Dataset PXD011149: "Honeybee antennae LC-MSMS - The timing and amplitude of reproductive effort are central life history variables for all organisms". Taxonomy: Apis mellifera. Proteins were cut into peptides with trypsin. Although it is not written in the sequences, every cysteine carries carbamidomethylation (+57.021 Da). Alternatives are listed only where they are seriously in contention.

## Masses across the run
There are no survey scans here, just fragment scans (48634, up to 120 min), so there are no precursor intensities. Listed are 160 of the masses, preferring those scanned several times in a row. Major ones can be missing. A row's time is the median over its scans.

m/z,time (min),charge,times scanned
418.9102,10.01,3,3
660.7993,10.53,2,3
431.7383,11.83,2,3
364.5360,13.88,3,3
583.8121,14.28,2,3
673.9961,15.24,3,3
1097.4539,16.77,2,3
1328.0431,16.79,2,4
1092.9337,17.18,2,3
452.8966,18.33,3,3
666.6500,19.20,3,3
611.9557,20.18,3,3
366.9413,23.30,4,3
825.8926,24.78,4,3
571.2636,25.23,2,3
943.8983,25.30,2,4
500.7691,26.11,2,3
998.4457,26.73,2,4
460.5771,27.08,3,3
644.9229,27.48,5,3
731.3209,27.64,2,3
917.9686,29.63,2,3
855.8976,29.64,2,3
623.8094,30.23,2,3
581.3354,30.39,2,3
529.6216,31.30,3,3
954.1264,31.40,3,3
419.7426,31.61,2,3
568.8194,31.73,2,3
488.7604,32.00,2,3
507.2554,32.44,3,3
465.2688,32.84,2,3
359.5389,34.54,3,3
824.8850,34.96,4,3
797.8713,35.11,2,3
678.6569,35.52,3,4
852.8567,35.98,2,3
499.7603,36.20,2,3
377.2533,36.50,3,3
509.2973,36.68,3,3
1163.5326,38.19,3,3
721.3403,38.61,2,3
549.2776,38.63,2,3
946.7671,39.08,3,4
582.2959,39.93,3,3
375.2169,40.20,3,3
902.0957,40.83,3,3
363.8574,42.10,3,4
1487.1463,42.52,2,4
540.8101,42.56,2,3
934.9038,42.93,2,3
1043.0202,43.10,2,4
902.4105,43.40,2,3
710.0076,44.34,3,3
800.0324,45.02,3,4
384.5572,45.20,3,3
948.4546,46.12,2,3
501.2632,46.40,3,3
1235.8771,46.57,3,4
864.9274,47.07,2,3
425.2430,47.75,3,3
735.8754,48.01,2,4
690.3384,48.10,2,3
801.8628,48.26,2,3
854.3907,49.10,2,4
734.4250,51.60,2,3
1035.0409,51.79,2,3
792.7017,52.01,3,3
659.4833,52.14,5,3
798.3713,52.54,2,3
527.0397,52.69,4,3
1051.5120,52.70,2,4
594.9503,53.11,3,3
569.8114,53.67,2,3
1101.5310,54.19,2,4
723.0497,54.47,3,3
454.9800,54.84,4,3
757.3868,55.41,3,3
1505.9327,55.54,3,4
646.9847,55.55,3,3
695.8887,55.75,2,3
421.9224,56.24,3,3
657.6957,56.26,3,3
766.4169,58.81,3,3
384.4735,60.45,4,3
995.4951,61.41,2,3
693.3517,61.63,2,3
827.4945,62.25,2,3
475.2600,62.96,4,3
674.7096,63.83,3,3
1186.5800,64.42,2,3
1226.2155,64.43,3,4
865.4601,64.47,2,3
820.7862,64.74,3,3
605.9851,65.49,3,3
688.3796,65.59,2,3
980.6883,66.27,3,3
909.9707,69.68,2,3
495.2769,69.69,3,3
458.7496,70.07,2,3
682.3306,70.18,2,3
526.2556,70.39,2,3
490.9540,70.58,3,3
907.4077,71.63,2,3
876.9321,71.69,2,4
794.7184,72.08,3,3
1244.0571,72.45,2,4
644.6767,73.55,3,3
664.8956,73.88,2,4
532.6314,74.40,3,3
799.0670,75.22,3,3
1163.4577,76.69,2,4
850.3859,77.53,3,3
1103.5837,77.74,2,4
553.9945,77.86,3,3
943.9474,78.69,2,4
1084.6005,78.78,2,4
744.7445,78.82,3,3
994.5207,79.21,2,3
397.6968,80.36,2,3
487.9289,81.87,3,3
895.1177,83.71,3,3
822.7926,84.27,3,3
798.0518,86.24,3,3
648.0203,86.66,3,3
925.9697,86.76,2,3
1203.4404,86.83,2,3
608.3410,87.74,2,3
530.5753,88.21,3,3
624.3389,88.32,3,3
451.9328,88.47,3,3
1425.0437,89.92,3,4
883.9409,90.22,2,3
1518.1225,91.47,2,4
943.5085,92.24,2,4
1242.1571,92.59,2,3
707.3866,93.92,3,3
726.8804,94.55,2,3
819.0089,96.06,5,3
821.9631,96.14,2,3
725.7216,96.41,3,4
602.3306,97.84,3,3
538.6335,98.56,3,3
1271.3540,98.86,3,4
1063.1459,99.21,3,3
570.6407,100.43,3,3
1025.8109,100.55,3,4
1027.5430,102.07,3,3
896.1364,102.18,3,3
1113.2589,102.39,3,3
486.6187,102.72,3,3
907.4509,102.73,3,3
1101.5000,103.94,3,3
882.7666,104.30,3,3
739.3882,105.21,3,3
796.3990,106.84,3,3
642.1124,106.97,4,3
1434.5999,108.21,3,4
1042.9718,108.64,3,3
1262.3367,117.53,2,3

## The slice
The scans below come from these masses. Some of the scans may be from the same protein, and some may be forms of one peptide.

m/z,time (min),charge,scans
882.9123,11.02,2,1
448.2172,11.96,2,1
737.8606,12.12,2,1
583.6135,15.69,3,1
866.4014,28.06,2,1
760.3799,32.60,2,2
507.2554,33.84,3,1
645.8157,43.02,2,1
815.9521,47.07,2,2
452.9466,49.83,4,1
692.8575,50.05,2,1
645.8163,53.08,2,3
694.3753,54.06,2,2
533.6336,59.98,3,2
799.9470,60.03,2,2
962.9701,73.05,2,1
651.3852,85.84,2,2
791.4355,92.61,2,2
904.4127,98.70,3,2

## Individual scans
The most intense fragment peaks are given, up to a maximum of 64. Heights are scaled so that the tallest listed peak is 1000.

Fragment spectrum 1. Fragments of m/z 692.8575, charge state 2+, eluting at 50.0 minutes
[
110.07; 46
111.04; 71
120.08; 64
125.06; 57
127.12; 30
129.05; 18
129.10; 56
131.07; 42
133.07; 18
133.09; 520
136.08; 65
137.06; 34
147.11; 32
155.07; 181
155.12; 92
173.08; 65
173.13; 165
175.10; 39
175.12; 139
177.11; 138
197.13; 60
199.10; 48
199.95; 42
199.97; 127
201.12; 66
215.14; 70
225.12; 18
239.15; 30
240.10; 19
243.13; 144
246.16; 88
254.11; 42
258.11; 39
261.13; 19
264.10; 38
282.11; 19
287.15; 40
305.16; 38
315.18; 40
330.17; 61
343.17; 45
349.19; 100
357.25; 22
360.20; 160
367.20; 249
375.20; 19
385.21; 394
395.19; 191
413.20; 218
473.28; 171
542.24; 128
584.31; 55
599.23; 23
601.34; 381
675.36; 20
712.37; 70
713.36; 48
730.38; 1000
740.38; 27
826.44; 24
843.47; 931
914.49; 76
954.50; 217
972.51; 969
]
ID: [-17.0265]-QTSIEIEQLNAR
How sure: confident, 99%
Could also be: none in contention
Annotation: y1 at 175.12, y2 at 246.16, y3 at 360.20, y4 at 473.28, y5 at 601.34, y6 at 730.38, y7 at 843.47, y8 at 972.51, b4 at 413.20, b5 at 542.24, y3-NH3 at 343.17, y5-NH3 at 584.31, y6-H2O at 712.37, y6-NH3 at 713.36, y7-NH3 at 826.44, y8-H2O at 954.50, b3-H2O at 282.11, b4-H2O at 395.19, a4 at 385.21, int. SI-CO at 173.13, int. SI at 201.12, int. IE-CO at 215.14, int. IE-H2O at 225.12, int. EQ-H2O at 240.10, int. IE at 243.13, int. EQ at 258.11, int. SIE at 330.17

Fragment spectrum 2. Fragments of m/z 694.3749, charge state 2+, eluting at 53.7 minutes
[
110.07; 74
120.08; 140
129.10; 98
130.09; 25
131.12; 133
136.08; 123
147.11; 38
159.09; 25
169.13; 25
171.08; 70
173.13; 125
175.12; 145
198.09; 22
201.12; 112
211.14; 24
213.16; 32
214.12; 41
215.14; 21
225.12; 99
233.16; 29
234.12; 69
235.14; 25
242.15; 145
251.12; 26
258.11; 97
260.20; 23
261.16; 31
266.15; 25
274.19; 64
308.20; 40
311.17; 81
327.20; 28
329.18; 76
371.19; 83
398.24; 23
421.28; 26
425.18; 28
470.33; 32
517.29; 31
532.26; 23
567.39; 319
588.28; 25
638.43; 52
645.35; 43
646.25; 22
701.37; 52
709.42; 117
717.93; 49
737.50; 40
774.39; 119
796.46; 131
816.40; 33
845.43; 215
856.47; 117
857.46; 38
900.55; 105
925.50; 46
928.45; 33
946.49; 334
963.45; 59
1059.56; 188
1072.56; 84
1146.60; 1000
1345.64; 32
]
ID: LQSLTAELEEVR
How sure: confident, 99%
Could also be: none in contention
Annotation: y1 at 175.12, y2 at 274.19, y4 at 532.26, y5 at 645.35, y6 at 774.39, y7 at 845.43, y8 at 946.49, y9 at 1059.56, y10 at 1146.60, b2 at 242.15, b3 at 329.18, b8 at 856.47, y8-H2O at 928.45, b2-NH3 at 225.12, b3-H2O at 311.17, int. SL-CO at 173.13, int. SL at 201.12, int. LT at 215.14

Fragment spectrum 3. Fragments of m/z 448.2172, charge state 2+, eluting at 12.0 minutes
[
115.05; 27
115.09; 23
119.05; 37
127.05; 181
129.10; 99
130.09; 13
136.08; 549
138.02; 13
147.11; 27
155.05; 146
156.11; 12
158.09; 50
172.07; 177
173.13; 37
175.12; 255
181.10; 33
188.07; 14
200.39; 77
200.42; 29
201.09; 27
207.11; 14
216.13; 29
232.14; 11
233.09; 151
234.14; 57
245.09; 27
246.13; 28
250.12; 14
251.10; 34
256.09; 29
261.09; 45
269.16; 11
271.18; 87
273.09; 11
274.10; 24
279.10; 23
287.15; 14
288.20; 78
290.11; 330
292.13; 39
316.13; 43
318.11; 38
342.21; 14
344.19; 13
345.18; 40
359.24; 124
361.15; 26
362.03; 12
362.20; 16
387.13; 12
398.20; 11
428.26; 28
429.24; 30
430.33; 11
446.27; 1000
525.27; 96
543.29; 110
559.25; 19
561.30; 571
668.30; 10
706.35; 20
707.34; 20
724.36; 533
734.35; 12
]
ID: GNYDSALR
How sure: confident, 99%
Could also be: none in contention
Annotation: y1 at 175.12, y2 at 288.20, y3 at 359.24, y4 at 446.27, y5 at 561.30, y6 at 724.36, b2 at 172.07, y1-NH3 at 158.09, y2-NH3 at 271.18, y3-NH3 at 342.21, y4-H2O at 428.26, y4-NH3 at 429.24, y5-H2O at 543.29, y6-H2O at 706.35, y6-NH3 at 707.34, b2-NH3 at 155.05, b3-NH3 at 318.11, int. YD-CO at 251.10, int. DSA-H2O at 256.09, int. DSA at 274.10, int. YD at 279.10, imm Y at 136.08

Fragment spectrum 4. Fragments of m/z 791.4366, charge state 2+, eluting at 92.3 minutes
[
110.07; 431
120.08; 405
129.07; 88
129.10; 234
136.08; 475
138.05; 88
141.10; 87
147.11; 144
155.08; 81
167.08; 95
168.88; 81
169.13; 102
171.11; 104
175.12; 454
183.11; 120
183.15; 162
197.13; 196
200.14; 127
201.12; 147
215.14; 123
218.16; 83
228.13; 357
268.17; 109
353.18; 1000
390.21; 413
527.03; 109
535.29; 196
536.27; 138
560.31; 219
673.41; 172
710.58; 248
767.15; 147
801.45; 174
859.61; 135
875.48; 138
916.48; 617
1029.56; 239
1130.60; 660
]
ID: [-17.0265]-QLQVTLDQLGISQR
How sure: confident, 99%
Could also be: none in contention
Annotation: y1 at 175.12, y3 at 390.21, y5 at 560.31, y6 at 673.41, y7 at 801.45, y8 at 916.48, y9 at 1029.56, y10 at 1130.60, b3 at 353.18, b5-H2O at 535.29, b5-NH3 at 536.27, a2 at 197.13, int. LG at 171.11, int. VT-H2O at 183.11, int. QV-CO at 200.14, int. VT at 201.12, int. TL at 215.14, int. QV at 228.13

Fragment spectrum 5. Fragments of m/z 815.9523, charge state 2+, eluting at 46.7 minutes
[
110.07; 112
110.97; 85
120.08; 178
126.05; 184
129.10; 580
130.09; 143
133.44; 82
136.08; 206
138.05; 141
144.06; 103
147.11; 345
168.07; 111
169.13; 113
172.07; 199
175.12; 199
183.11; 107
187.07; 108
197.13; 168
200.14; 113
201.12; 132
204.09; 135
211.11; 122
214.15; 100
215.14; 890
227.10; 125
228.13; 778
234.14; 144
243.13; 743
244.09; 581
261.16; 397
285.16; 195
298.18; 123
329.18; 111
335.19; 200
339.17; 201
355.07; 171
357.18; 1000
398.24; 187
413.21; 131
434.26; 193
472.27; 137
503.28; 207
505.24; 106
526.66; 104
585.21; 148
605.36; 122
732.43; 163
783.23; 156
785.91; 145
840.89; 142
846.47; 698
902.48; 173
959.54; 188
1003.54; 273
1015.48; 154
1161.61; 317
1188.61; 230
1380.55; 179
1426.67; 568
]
ID: INELTTINANIVTSK
How sure: confident, 99%
Could also be: none in contention
Annotation: y1 at 147.11, y2 at 234.14, y3 at 335.19, y4 at 434.26, y7 at 732.43, y8 at 846.47, y9 at 959.54, b2 at 228.13, b3 at 357.18, y1-H2O at 129.10, y1-NH3 at 130.09, b2-NH3 at 211.11, b3-H2O at 339.17, a2 at 200.14, a3 at 329.18, int. ANIV at 398.24, int. INAN at 413.21

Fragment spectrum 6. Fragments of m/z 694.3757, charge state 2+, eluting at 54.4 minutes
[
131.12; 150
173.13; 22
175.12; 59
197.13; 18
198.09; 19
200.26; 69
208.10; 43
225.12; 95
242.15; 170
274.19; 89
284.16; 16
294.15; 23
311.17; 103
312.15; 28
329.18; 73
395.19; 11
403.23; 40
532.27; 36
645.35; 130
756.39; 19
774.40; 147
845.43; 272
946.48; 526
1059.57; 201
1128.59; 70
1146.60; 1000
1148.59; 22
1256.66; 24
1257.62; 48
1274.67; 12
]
Same precursor as scan 2. Recurring here: scan 2's y2, y4, y5, y6, y7, y8, y9 and y10.
ID: LQSLTAELEEVR
How sure: confident, 99%
Could also be: none in contention
Annotation: y1 at 175.12, y2 at 274.19, y3 at 403.23, y4 at 532.27, y5 at 645.35, y6 at 774.40, y7 at 845.43, y8 at 946.48, y9 at 1059.57, y10 at 1146.60, b2 at 242.15, b3 at 329.18, y6-H2O at 756.39, y10-H2O at 1128.59, y11-NH3 at 1257.62, b2-NH3 at 225.12, b3-H2O at 311.17, b3-NH3 at 312.15

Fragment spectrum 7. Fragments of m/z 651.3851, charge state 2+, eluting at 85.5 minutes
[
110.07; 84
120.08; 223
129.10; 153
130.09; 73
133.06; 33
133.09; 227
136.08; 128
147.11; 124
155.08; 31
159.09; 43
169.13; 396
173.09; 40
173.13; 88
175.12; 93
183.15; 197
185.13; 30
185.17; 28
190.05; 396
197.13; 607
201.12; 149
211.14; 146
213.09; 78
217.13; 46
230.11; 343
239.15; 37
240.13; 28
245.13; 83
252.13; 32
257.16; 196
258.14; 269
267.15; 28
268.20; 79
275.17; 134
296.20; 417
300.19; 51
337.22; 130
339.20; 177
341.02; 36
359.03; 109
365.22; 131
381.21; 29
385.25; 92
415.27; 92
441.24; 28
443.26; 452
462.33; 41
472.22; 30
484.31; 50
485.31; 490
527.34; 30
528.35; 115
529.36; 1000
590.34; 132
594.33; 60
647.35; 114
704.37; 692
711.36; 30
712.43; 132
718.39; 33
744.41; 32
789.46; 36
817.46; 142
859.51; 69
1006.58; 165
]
ID: no confident match

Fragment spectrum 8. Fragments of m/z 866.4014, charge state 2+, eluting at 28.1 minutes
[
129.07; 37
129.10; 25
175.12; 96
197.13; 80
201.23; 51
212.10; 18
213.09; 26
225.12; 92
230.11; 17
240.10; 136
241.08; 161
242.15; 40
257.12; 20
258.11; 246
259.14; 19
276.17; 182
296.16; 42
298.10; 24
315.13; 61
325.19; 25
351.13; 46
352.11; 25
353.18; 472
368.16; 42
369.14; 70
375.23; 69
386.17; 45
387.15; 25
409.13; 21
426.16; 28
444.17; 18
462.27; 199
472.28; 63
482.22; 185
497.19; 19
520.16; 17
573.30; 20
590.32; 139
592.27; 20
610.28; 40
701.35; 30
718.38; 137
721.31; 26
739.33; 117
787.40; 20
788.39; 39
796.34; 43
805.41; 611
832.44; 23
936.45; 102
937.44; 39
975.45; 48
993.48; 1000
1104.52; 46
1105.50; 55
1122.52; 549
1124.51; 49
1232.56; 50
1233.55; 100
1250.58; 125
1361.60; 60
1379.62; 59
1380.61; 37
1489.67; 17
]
ID: [-17.0265]-QLQEQEGMSQQSVTR
How sure: confident, 99%
Could also be: none in contention
Annotation: y1 at 175.12, y2 at 276.17, y3 at 375.23, y4 at 462.27, y5 at 590.32, y6 at 718.38, y7 at 805.41, y8 at 936.45, y9 at 993.48, y10 at 1122.52, y11 at 1250.58, y12 at 1379.62, b2 at 225.12, b3 at 353.18, b4 at 482.22, b5 at 610.28, b6 at 739.33, b7 at 796.34, y2-NH3 at 259.14, y5-NH3 at 573.30, y6-NH3 at 701.35, y7-H2O at 787.40, y7-NH3 at 788.39, y10-H2O at 1104.52, y10-NH3 at 1105.50, y11-H2O at 1232.56, y11-NH3 at 1233.55, y13-H2O at 1489.67, b5-H2O at 592.27, a2 at 197.13, a3 at 325.19, int. QE-CO at 230.11, int. QE-H2O at 240.10, int. LQ at 242.15, int. QQ at 257.12, int. QE at 258.11, int. QEG at 315.13, int. QEQ-H2O at 368.16, int. EQE-H2O at 369.14, int. QEQ at 386.17, int. EQE at 387.15, int. EQEG at 444.17

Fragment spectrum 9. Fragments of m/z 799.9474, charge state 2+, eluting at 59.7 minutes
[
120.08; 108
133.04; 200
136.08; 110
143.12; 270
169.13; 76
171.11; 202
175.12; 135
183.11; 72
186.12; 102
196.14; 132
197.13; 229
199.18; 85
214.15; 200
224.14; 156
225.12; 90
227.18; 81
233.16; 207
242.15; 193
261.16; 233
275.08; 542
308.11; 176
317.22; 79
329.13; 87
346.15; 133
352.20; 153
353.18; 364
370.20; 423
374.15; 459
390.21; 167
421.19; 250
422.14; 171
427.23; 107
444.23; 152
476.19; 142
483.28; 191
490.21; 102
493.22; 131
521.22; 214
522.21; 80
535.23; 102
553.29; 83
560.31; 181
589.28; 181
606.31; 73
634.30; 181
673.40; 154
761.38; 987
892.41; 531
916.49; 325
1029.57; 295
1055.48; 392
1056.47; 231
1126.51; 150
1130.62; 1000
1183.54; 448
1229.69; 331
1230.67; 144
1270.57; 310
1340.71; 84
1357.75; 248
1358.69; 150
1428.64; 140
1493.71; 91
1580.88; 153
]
Compared with scan 4, this peptide measures about 17.02 Da heavier. The peaks in common include scan 4's y1, y3, y5, y6, y8, y9 and y10.
ID: QLQVTLDQLGISQR
How sure: confident, 99%
Could also be: none in contention
Annotation: y1 at 175.12, y3 at 390.21, y5 at 560.31, y6 at 673.40, y8 at 916.49, y9 at 1029.57, y10 at 1130.62, y11 at 1229.69, y12 at 1357.75, b2 at 242.15, y12-NH3 at 1340.71, b2-H2O at 224.14, b2-NH3 at 225.12, b3-H2O at 352.20, b3-NH3 at 353.18, b5-NH3 at 553.29, a2 at 214.15

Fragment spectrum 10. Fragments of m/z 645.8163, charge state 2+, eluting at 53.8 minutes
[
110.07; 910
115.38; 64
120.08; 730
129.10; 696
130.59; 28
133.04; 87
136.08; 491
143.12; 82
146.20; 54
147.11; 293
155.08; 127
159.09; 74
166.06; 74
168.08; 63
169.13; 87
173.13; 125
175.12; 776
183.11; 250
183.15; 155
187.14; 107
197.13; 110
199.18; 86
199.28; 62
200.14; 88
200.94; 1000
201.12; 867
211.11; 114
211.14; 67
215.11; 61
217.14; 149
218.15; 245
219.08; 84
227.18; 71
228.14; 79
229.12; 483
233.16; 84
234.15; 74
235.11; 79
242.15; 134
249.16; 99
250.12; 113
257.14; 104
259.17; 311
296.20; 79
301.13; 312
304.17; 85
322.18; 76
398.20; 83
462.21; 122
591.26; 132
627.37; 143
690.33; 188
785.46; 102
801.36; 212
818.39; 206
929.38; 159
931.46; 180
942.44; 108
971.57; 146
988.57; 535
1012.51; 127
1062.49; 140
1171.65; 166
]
ID: EVMIQVEEDAK
How sure: confident, 99%
Could also be: none in contention
Annotation: y1 at 147.11, y2 at 218.15, y5 at 591.26, y6 at 690.33, y7 at 818.39, y8 at 931.46, b2 at 229.12, y1-H2O at 129.10, y2-H2O at 200.14, y7-NH3 at 801.36, b2-H2O at 211.11, a2 at 201.12

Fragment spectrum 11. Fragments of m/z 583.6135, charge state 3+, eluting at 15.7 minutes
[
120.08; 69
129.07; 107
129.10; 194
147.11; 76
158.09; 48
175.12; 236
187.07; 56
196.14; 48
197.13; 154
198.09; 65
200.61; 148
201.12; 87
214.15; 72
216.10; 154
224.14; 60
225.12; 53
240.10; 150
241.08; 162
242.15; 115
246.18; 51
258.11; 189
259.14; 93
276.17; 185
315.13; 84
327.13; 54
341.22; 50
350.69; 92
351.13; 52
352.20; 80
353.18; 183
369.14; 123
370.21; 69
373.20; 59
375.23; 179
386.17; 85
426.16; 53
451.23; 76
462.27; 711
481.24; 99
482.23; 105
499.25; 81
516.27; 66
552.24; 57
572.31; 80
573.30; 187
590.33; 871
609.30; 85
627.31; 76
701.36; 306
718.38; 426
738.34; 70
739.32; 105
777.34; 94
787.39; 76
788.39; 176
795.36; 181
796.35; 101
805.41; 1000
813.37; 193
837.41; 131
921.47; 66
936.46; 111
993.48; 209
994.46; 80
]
Compared with scan 8, the neutral mass is about 17.03 Da heavier. Shared peaks include that scan's y2, y3, y4, y5, y6, y7, y8 and y9. Moved by the same mass: scan 8's b2 to 242.15, b3 to 370.21, b4 to 499.25, b5 to 627.31, b7 to 813.37.
ID: QLQEQEGMSQQSVTR
How sure: confident, 99%
Could also be: none in contention
Annotation: y1 at 175.12, y2 at 276.17, y3 at 375.23, y4 at 462.27, y5 at 590.33, y6 at 718.38, y7 at 805.41, y8 at 936.46, y9 at 993.48, b2 at 242.15, b3 at 370.21, b4 at 499.25, b5 at 627.31, b7 at 813.37, y1-NH3 at 158.09, y2-NH3 at 259.14, y5-H2O at 572.31, y5-NH3 at 573.30, y6-NH3 at 701.36, y6-H2O++ at 350.69, y7-NH3 at 788.39, b2-H2O at 224.14, b2-NH3 at 225.12, b3-H2O at 352.20, b3-NH3 at 353.18, b4-H2O at 481.24, b4-NH3 at 482.23, b5-H2O at 609.30, b6-H2O at 738.34, b6-NH3 at 739.32, b7-H2O at 795.36, b7-NH3 at 796.35, a2 at 214.15, int. EG at 187.07, int. SQ-H2O at 198.09, int. VT at 201.12, int. SQ at 216.10, int. QE-H2O at 240.10, int. QE at 258.11, int. QEG at 315.13, int. QEQ at 386.17

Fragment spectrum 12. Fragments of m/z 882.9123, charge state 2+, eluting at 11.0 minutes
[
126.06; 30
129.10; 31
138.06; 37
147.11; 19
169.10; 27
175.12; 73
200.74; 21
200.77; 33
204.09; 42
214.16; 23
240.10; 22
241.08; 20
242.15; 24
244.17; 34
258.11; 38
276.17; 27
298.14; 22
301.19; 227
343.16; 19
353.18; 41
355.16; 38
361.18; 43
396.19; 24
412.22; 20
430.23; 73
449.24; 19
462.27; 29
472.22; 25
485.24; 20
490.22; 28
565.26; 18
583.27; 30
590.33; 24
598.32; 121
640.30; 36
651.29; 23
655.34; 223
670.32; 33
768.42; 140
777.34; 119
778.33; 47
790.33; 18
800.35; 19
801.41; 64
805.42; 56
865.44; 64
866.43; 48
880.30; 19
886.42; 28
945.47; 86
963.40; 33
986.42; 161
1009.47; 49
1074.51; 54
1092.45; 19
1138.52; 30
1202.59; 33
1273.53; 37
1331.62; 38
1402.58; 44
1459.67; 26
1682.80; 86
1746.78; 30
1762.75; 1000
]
Relative to scan 11, the neutral mass is about 15.99 Da heavier. The peaks in common include that scan's b2, y1, y2, y4, y5 and y7. Shifted by that mass: scan 11's y9 to 1009.47.
ID: QLQEQEGM[+15.9949]SQQSVTR
How sure: probable, 90%
Could also be: none in contention
Annotation: y1 at 175.12, y2 at 276.17, y4 at 462.27, y5 at 590.33, y7 at 805.42, y9 at 1009.47, y10 at 1138.52, b2 at 242.15, y9-CH4SO at 945.47, y12-CH4SO at 1331.62, y13-CH4SO at 1459.67, b3-NH3 at 353.18, a2 at 214.16
Likely interfering peptide: GREEQAEADGTEEGER (2+, m/z 881.88): y3 at 361.18, b4 at 472.22, y4 at 490.22, y7 at 777.34, y9 at 963.40, b9 at 986.42, y10 at 1092.45, b12 at 1273.53, b13 at 1402.58

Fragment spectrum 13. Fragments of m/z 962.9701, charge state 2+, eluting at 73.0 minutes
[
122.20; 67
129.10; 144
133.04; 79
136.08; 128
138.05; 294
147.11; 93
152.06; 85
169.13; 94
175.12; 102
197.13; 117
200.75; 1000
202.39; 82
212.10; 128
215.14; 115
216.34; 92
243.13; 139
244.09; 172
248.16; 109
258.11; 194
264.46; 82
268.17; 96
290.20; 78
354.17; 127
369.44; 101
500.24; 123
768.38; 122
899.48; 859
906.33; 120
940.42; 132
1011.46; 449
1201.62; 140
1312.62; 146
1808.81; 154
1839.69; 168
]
ID: LEQELSTLAGDYEEVTK
How sure: confident, 99%
Could also be: none in contention
Annotation: y1 at 147.11, y2 at 248.16, y6 at 768.38, y8 at 940.42, y9 at 1011.46, y12 at 1312.62, b2 at 243.13, b4 at 500.24, y1-H2O at 129.10, b3-NH3 at 354.17, a2 at 215.14, int. AGD at 244.09, imm Y at 136.08

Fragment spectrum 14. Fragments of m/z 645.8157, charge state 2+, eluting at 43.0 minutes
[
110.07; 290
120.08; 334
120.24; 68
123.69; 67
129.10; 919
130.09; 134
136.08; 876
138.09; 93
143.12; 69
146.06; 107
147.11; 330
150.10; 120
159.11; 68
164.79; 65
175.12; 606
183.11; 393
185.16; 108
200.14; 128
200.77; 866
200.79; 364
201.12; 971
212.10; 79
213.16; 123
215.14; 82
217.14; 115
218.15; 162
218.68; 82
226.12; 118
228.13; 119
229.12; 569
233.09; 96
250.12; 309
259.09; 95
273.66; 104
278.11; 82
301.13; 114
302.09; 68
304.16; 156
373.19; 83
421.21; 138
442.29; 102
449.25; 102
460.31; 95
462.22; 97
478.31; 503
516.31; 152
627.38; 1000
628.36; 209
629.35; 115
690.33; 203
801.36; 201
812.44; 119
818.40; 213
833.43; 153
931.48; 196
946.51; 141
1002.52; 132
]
The same precursor as scan 10, but 11 min earlier. Recurring here: that scan's b2, y1, y2, y6, y7 and y8.
ID: EVMIQVEEDAK
How sure: confident, 99%
Could also be: none in contention
Annotation: y1 at 147.11, y2 at 218.15, y4 at 462.22, y6 at 690.33, y7 at 818.40, y8 at 931.48, b2 at 229.12, y1-H2O at 129.10, y1-NH3 at 130.09, y2-H2O at 200.14, y7-NH3 at 801.36, a2 at 201.12, int. MIQ at 373.19

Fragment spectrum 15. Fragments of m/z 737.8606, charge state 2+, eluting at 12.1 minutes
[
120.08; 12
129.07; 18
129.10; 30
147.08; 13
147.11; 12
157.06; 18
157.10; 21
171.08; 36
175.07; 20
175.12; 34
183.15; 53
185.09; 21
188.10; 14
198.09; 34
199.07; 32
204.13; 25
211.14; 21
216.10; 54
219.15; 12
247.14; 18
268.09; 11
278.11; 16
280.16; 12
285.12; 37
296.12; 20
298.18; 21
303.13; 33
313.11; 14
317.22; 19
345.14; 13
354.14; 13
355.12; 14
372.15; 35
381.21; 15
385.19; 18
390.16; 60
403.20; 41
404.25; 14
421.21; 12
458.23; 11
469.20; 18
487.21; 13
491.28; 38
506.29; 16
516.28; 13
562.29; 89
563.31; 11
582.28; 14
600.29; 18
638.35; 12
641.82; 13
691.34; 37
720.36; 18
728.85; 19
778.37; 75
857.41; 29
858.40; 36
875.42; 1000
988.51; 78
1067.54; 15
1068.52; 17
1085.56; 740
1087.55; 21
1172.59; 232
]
ID: SSQSPLPSEGTQTR
How sure: confident, 99%
Could also be: none in contention
Annotation: y1 at 175.12, y5 at 562.29, y6 at 691.34, y7 at 778.37, y8 at 875.42, y9 at 988.51, y10 at 1085.56, y11 at 1172.59, b2 at 175.07, b3 at 303.13, b4 at 390.16, b5 at 487.21, b6 at 600.29, y8-H2O at 857.41, y8-NH3 at 858.40, y10-H2O at 1067.54, y12-H2O++ at 641.82, b2-H2O at 157.06, b3-H2O at 285.12, b4-H2O at 372.15, b5-H2O at 469.20, b6-H2O at 582.28, a2 at 147.08, int. SP-CO at 157.10, int. PL-CO at 183.15, int. SP at 185.09, int. SQ-CO at 188.10, int. SQ-H2O at 198.09, int. PL at 211.14, int. SQ at 216.10, int. SPL-H2O at 280.16, int. SPL at 298.18

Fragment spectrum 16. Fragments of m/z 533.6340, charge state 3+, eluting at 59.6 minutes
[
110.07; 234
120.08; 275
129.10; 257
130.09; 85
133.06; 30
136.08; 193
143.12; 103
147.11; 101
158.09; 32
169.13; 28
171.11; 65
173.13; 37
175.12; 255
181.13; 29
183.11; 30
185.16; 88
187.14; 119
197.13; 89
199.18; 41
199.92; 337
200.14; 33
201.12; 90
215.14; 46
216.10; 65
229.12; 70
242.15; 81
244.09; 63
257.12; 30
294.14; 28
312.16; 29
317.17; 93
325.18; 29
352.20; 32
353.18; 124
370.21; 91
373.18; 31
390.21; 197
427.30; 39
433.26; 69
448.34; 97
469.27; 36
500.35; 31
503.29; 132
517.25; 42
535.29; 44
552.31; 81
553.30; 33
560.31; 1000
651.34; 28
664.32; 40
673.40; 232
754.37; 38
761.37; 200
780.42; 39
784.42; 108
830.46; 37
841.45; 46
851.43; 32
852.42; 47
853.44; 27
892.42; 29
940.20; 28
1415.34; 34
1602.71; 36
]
Same neutral mass as scan 9, at another charge and at about the same time. Shared peaks include that scan's b2, y1, y3, y5 and y6.
ID: QLQVTLDQLGISQR
How sure: confident, 99%
Could also be: none in contention
Annotation: y1 at 175.12, y3 at 390.21, y4 at 503.29, y5 at 560.31, y6 at 673.40, b2 at 242.15, b3 at 370.21, b4 at 469.27, y1-NH3 at 158.09, y3-NH3 at 373.18, y7-NH3 at 784.42, b3-H2O at 352.20, b3-NH3 at 353.18, b5-H2O at 552.31, b5-NH3 at 553.30, b7-H2O at 780.42, int. LG-CO at 143.12, int. LG at 171.11, int. VT-CO at 173.13, int. VT-H2O at 183.11, int. TL-CO at 187.14, int. TL-H2O at 197.13, int. VT at 201.12, int. TL at 215.14, int. SQ at 216.10, int. LD at 229.12, int. DQ at 244.09

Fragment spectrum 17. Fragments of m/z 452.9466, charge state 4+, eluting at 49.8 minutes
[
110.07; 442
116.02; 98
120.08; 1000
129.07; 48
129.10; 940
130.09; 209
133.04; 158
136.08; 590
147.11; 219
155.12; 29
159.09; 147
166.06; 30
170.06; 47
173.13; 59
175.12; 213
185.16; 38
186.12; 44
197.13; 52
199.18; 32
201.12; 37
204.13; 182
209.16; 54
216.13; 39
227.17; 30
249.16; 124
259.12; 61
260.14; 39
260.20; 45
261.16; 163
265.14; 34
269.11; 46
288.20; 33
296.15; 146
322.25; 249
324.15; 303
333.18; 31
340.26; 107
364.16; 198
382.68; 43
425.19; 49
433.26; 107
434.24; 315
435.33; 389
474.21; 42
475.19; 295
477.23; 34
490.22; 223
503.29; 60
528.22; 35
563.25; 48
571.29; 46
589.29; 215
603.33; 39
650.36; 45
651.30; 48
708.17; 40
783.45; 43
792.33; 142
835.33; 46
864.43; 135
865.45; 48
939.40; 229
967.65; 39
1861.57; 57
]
ID: TWHTEHFFCAQCGK
How sure: confident, 99%
Could also be: none in contention
Annotation: y1 at 147.11, y2 at 204.13, y3 at 364.16, y5 at 563.25, b3 at 425.19, b6 at 792.33, b7 at 939.40, y1-H2O at 129.10, y1-NH3 at 130.09, y2-H2O at 186.12, y4-H2O at 474.21, y4-NH3 at 475.19, a2 at 260.14, imm H at 110.07, imm F at 120.08, imm C(cam) at 133.04, imm W at 159.09

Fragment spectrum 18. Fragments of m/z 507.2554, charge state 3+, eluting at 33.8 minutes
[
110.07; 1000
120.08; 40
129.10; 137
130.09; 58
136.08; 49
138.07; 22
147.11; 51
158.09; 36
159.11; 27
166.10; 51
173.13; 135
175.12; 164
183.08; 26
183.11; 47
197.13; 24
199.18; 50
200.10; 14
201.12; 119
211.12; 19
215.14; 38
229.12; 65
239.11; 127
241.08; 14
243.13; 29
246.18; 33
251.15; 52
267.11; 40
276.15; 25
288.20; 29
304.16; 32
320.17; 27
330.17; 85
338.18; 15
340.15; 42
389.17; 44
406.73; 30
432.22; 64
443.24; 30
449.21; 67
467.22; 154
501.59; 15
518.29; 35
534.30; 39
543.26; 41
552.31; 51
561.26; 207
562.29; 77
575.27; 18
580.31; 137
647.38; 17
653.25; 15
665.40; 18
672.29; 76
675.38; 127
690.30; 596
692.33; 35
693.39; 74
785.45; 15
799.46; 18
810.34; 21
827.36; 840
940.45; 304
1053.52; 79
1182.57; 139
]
ID: HTVEILHEEQER
How sure: confident, 99%
Could also be: none in contention
Annotation: y1 at 175.12, y2 at 304.16, y3 at 432.22, y4 at 561.26, y5 at 690.30, y6 at 827.36, y7 at 940.45, y8 at 1053.52, y9 at 1182.57, b2 at 239.11, b3 at 338.18, b4 at 467.22, b5 at 580.31, b6 at 693.39, y1-NH3 at 158.09, y4-H2O at 543.26, y5-H2O at 672.29, y6-NH3 at 810.34, b3-H2O at 320.17, b4-H2O at 449.21, b5-H2O at 562.29, b6-H2O at 675.38, b7-H2O++ at 406.73, a2 at 211.12, a5 at 552.31, a6 at 665.40, int. TV-CO at 173.13, int. TV-H2O at 183.11, int. TV at 201.12, int. EI-CO at 215.14, int. VE at 229.12, int. EI at 243.13, int. LH at 251.15, int. HE at 267.11, int. TVE at 330.17, imm H at 110.07

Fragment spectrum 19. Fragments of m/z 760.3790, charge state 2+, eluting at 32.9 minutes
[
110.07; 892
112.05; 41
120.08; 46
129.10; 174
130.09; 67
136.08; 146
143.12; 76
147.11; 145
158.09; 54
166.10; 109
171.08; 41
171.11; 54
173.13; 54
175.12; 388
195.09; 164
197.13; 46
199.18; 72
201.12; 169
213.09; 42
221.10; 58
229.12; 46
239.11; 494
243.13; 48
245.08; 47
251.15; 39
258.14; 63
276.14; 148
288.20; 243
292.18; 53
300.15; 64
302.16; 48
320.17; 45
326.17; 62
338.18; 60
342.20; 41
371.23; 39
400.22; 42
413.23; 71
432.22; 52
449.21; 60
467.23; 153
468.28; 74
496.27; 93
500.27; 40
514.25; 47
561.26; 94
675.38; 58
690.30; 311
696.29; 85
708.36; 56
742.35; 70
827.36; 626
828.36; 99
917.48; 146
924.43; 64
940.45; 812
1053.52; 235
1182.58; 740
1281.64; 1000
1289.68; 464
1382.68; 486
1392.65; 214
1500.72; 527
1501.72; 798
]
Same neutral mass as scan 18, at another charge. The peaks in common include scan 18's y1, y3, y4, y5, y6, y7, y8 and y9.
ID: HTVEILHEEQER
How sure: confident, 99%
Could also be: none in contention
Annotation: y1 at 175.12, y3 at 432.22, y4 at 561.26, y5 at 690.30, y6 at 827.36, y7 at 940.45, y8 at 1053.52, y9 at 1182.58, y10 at 1281.64, y11 at 1382.68, b2 at 239.11, b3 at 338.18, b4 at 467.23, y1-NH3 at 158.09, b2-H2O at 221.10, b3-H2O at 320.17, b4-H2O at 449.21, b6-H2O at 675.38, int. TV-CO at 173.13, int. TV at 201.12, int. VE at 229.12, int. EI at 243.13, int. LH at 251.15, int. VEI at 342.20, imm H at 110.07

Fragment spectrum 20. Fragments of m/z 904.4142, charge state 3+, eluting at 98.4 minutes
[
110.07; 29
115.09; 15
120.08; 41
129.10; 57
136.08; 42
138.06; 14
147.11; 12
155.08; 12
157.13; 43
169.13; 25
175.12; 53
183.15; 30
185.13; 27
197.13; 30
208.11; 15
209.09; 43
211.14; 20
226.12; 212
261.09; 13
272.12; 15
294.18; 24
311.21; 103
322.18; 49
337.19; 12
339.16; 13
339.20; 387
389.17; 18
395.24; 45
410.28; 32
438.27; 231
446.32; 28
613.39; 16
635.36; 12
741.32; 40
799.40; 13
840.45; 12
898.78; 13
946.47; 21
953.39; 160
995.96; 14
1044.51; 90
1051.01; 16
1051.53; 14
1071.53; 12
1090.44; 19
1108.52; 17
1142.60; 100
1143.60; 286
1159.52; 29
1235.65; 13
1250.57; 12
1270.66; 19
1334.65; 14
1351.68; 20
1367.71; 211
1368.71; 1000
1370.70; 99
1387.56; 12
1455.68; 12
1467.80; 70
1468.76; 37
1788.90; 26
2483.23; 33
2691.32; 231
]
ID: AIMENYISALNSQWHPDCFVCR
How sure: possible, 60%
Could also be: another sequence or form (possible, 40%)
Annotation: y1 at 175.12, y5 at 741.32, y7 at 953.39, y8 at 1090.44, b2 at 185.13, y10-NH3 at 1387.56, a2 at 157.13, imm H at 110.07, imm F at 120.08, imm Y at 136.08

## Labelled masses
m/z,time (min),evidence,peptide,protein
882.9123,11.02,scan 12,QLQEQEGM[+15.9949]SQQSVTR,Paramyosin (A0A7M7L7D3)
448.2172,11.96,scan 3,GNYDSALR,Paramyosin (A0A7M7L7D3)
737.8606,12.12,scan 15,SSQSPLPSEGTQTR,Leupaxin isoform X8 (A0A7M7IHG3)
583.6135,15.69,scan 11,QLQEQEGMSQQSVTR,Paramyosin (A0A7M7L7D3)
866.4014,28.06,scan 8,[-17.0265]-QLQEQEGMSQQSVTR,Paramyosin (A0A7M7L7D3)
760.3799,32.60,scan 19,HTVEILHEEQER,Paramyosin (A0A7M7L7D3)
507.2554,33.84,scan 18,HTVEILHEEQER,Paramyosin (A0A7M7L7D3)
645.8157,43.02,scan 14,EVMIQVEEDAK,Paramyosin (A0A7M7L7D3)
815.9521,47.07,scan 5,INELTTINANIVTSK,Paramyosin (A0A7M7L7D3)
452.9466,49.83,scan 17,TWHTEHFFCAQCGK,Leupaxin isoform X8 (A0A7M7IHG3)
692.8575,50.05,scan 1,[-17.0265]-QTSIEIEQLNAR,Paramyosin (A0A7M7L7D3)
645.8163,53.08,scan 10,EVMIQVEEDAK,Paramyosin (A0A7M7L7D3)
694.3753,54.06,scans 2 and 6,LQSLTAELEEVR,Paramyosin (A0A7M7L7D3)
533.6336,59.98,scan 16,QLQVTLDQLGISQR,Paramyosin (A0A7M7L7D3)
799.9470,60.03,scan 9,QLQVTLDQLGISQR,Paramyosin (A0A7M7L7D3)
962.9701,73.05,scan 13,LEQELSTLAGDYEEVTK,Paramyosin (A0A7M7L7D3)
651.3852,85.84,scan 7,not assigned,-
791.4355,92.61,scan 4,[-17.0265]-QLQVTLDQLGISQR,Paramyosin (A0A7M7L7D3)
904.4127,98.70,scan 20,AIMENYISALNSQWHPDCFVCR (uncertain),"Leupaxin isoform X8 (A0A7M7IHG3), if the peptide is right"

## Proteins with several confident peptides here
- Scans 1, 2, 3, 4, 5, 6, 8, 9, 10, 11, 12, 13, 14, 16, 18 and 19: 9 peptides of Paramyosin (LOC409787, A0A7M7L7D3). These scans cover residues 515-526, 590-603, 605-624, 640-654, 657-673, 691-702, 776-786 and 808-822 of its 938 residues.
- Scans 15 and 17: 2 peptides of Leupaxin isoform X8 (LOC551919, A0A7M7IHG3). These scans cover residues 268-281 and 415-428 of its 607 residues. Scan 20 may belong here too.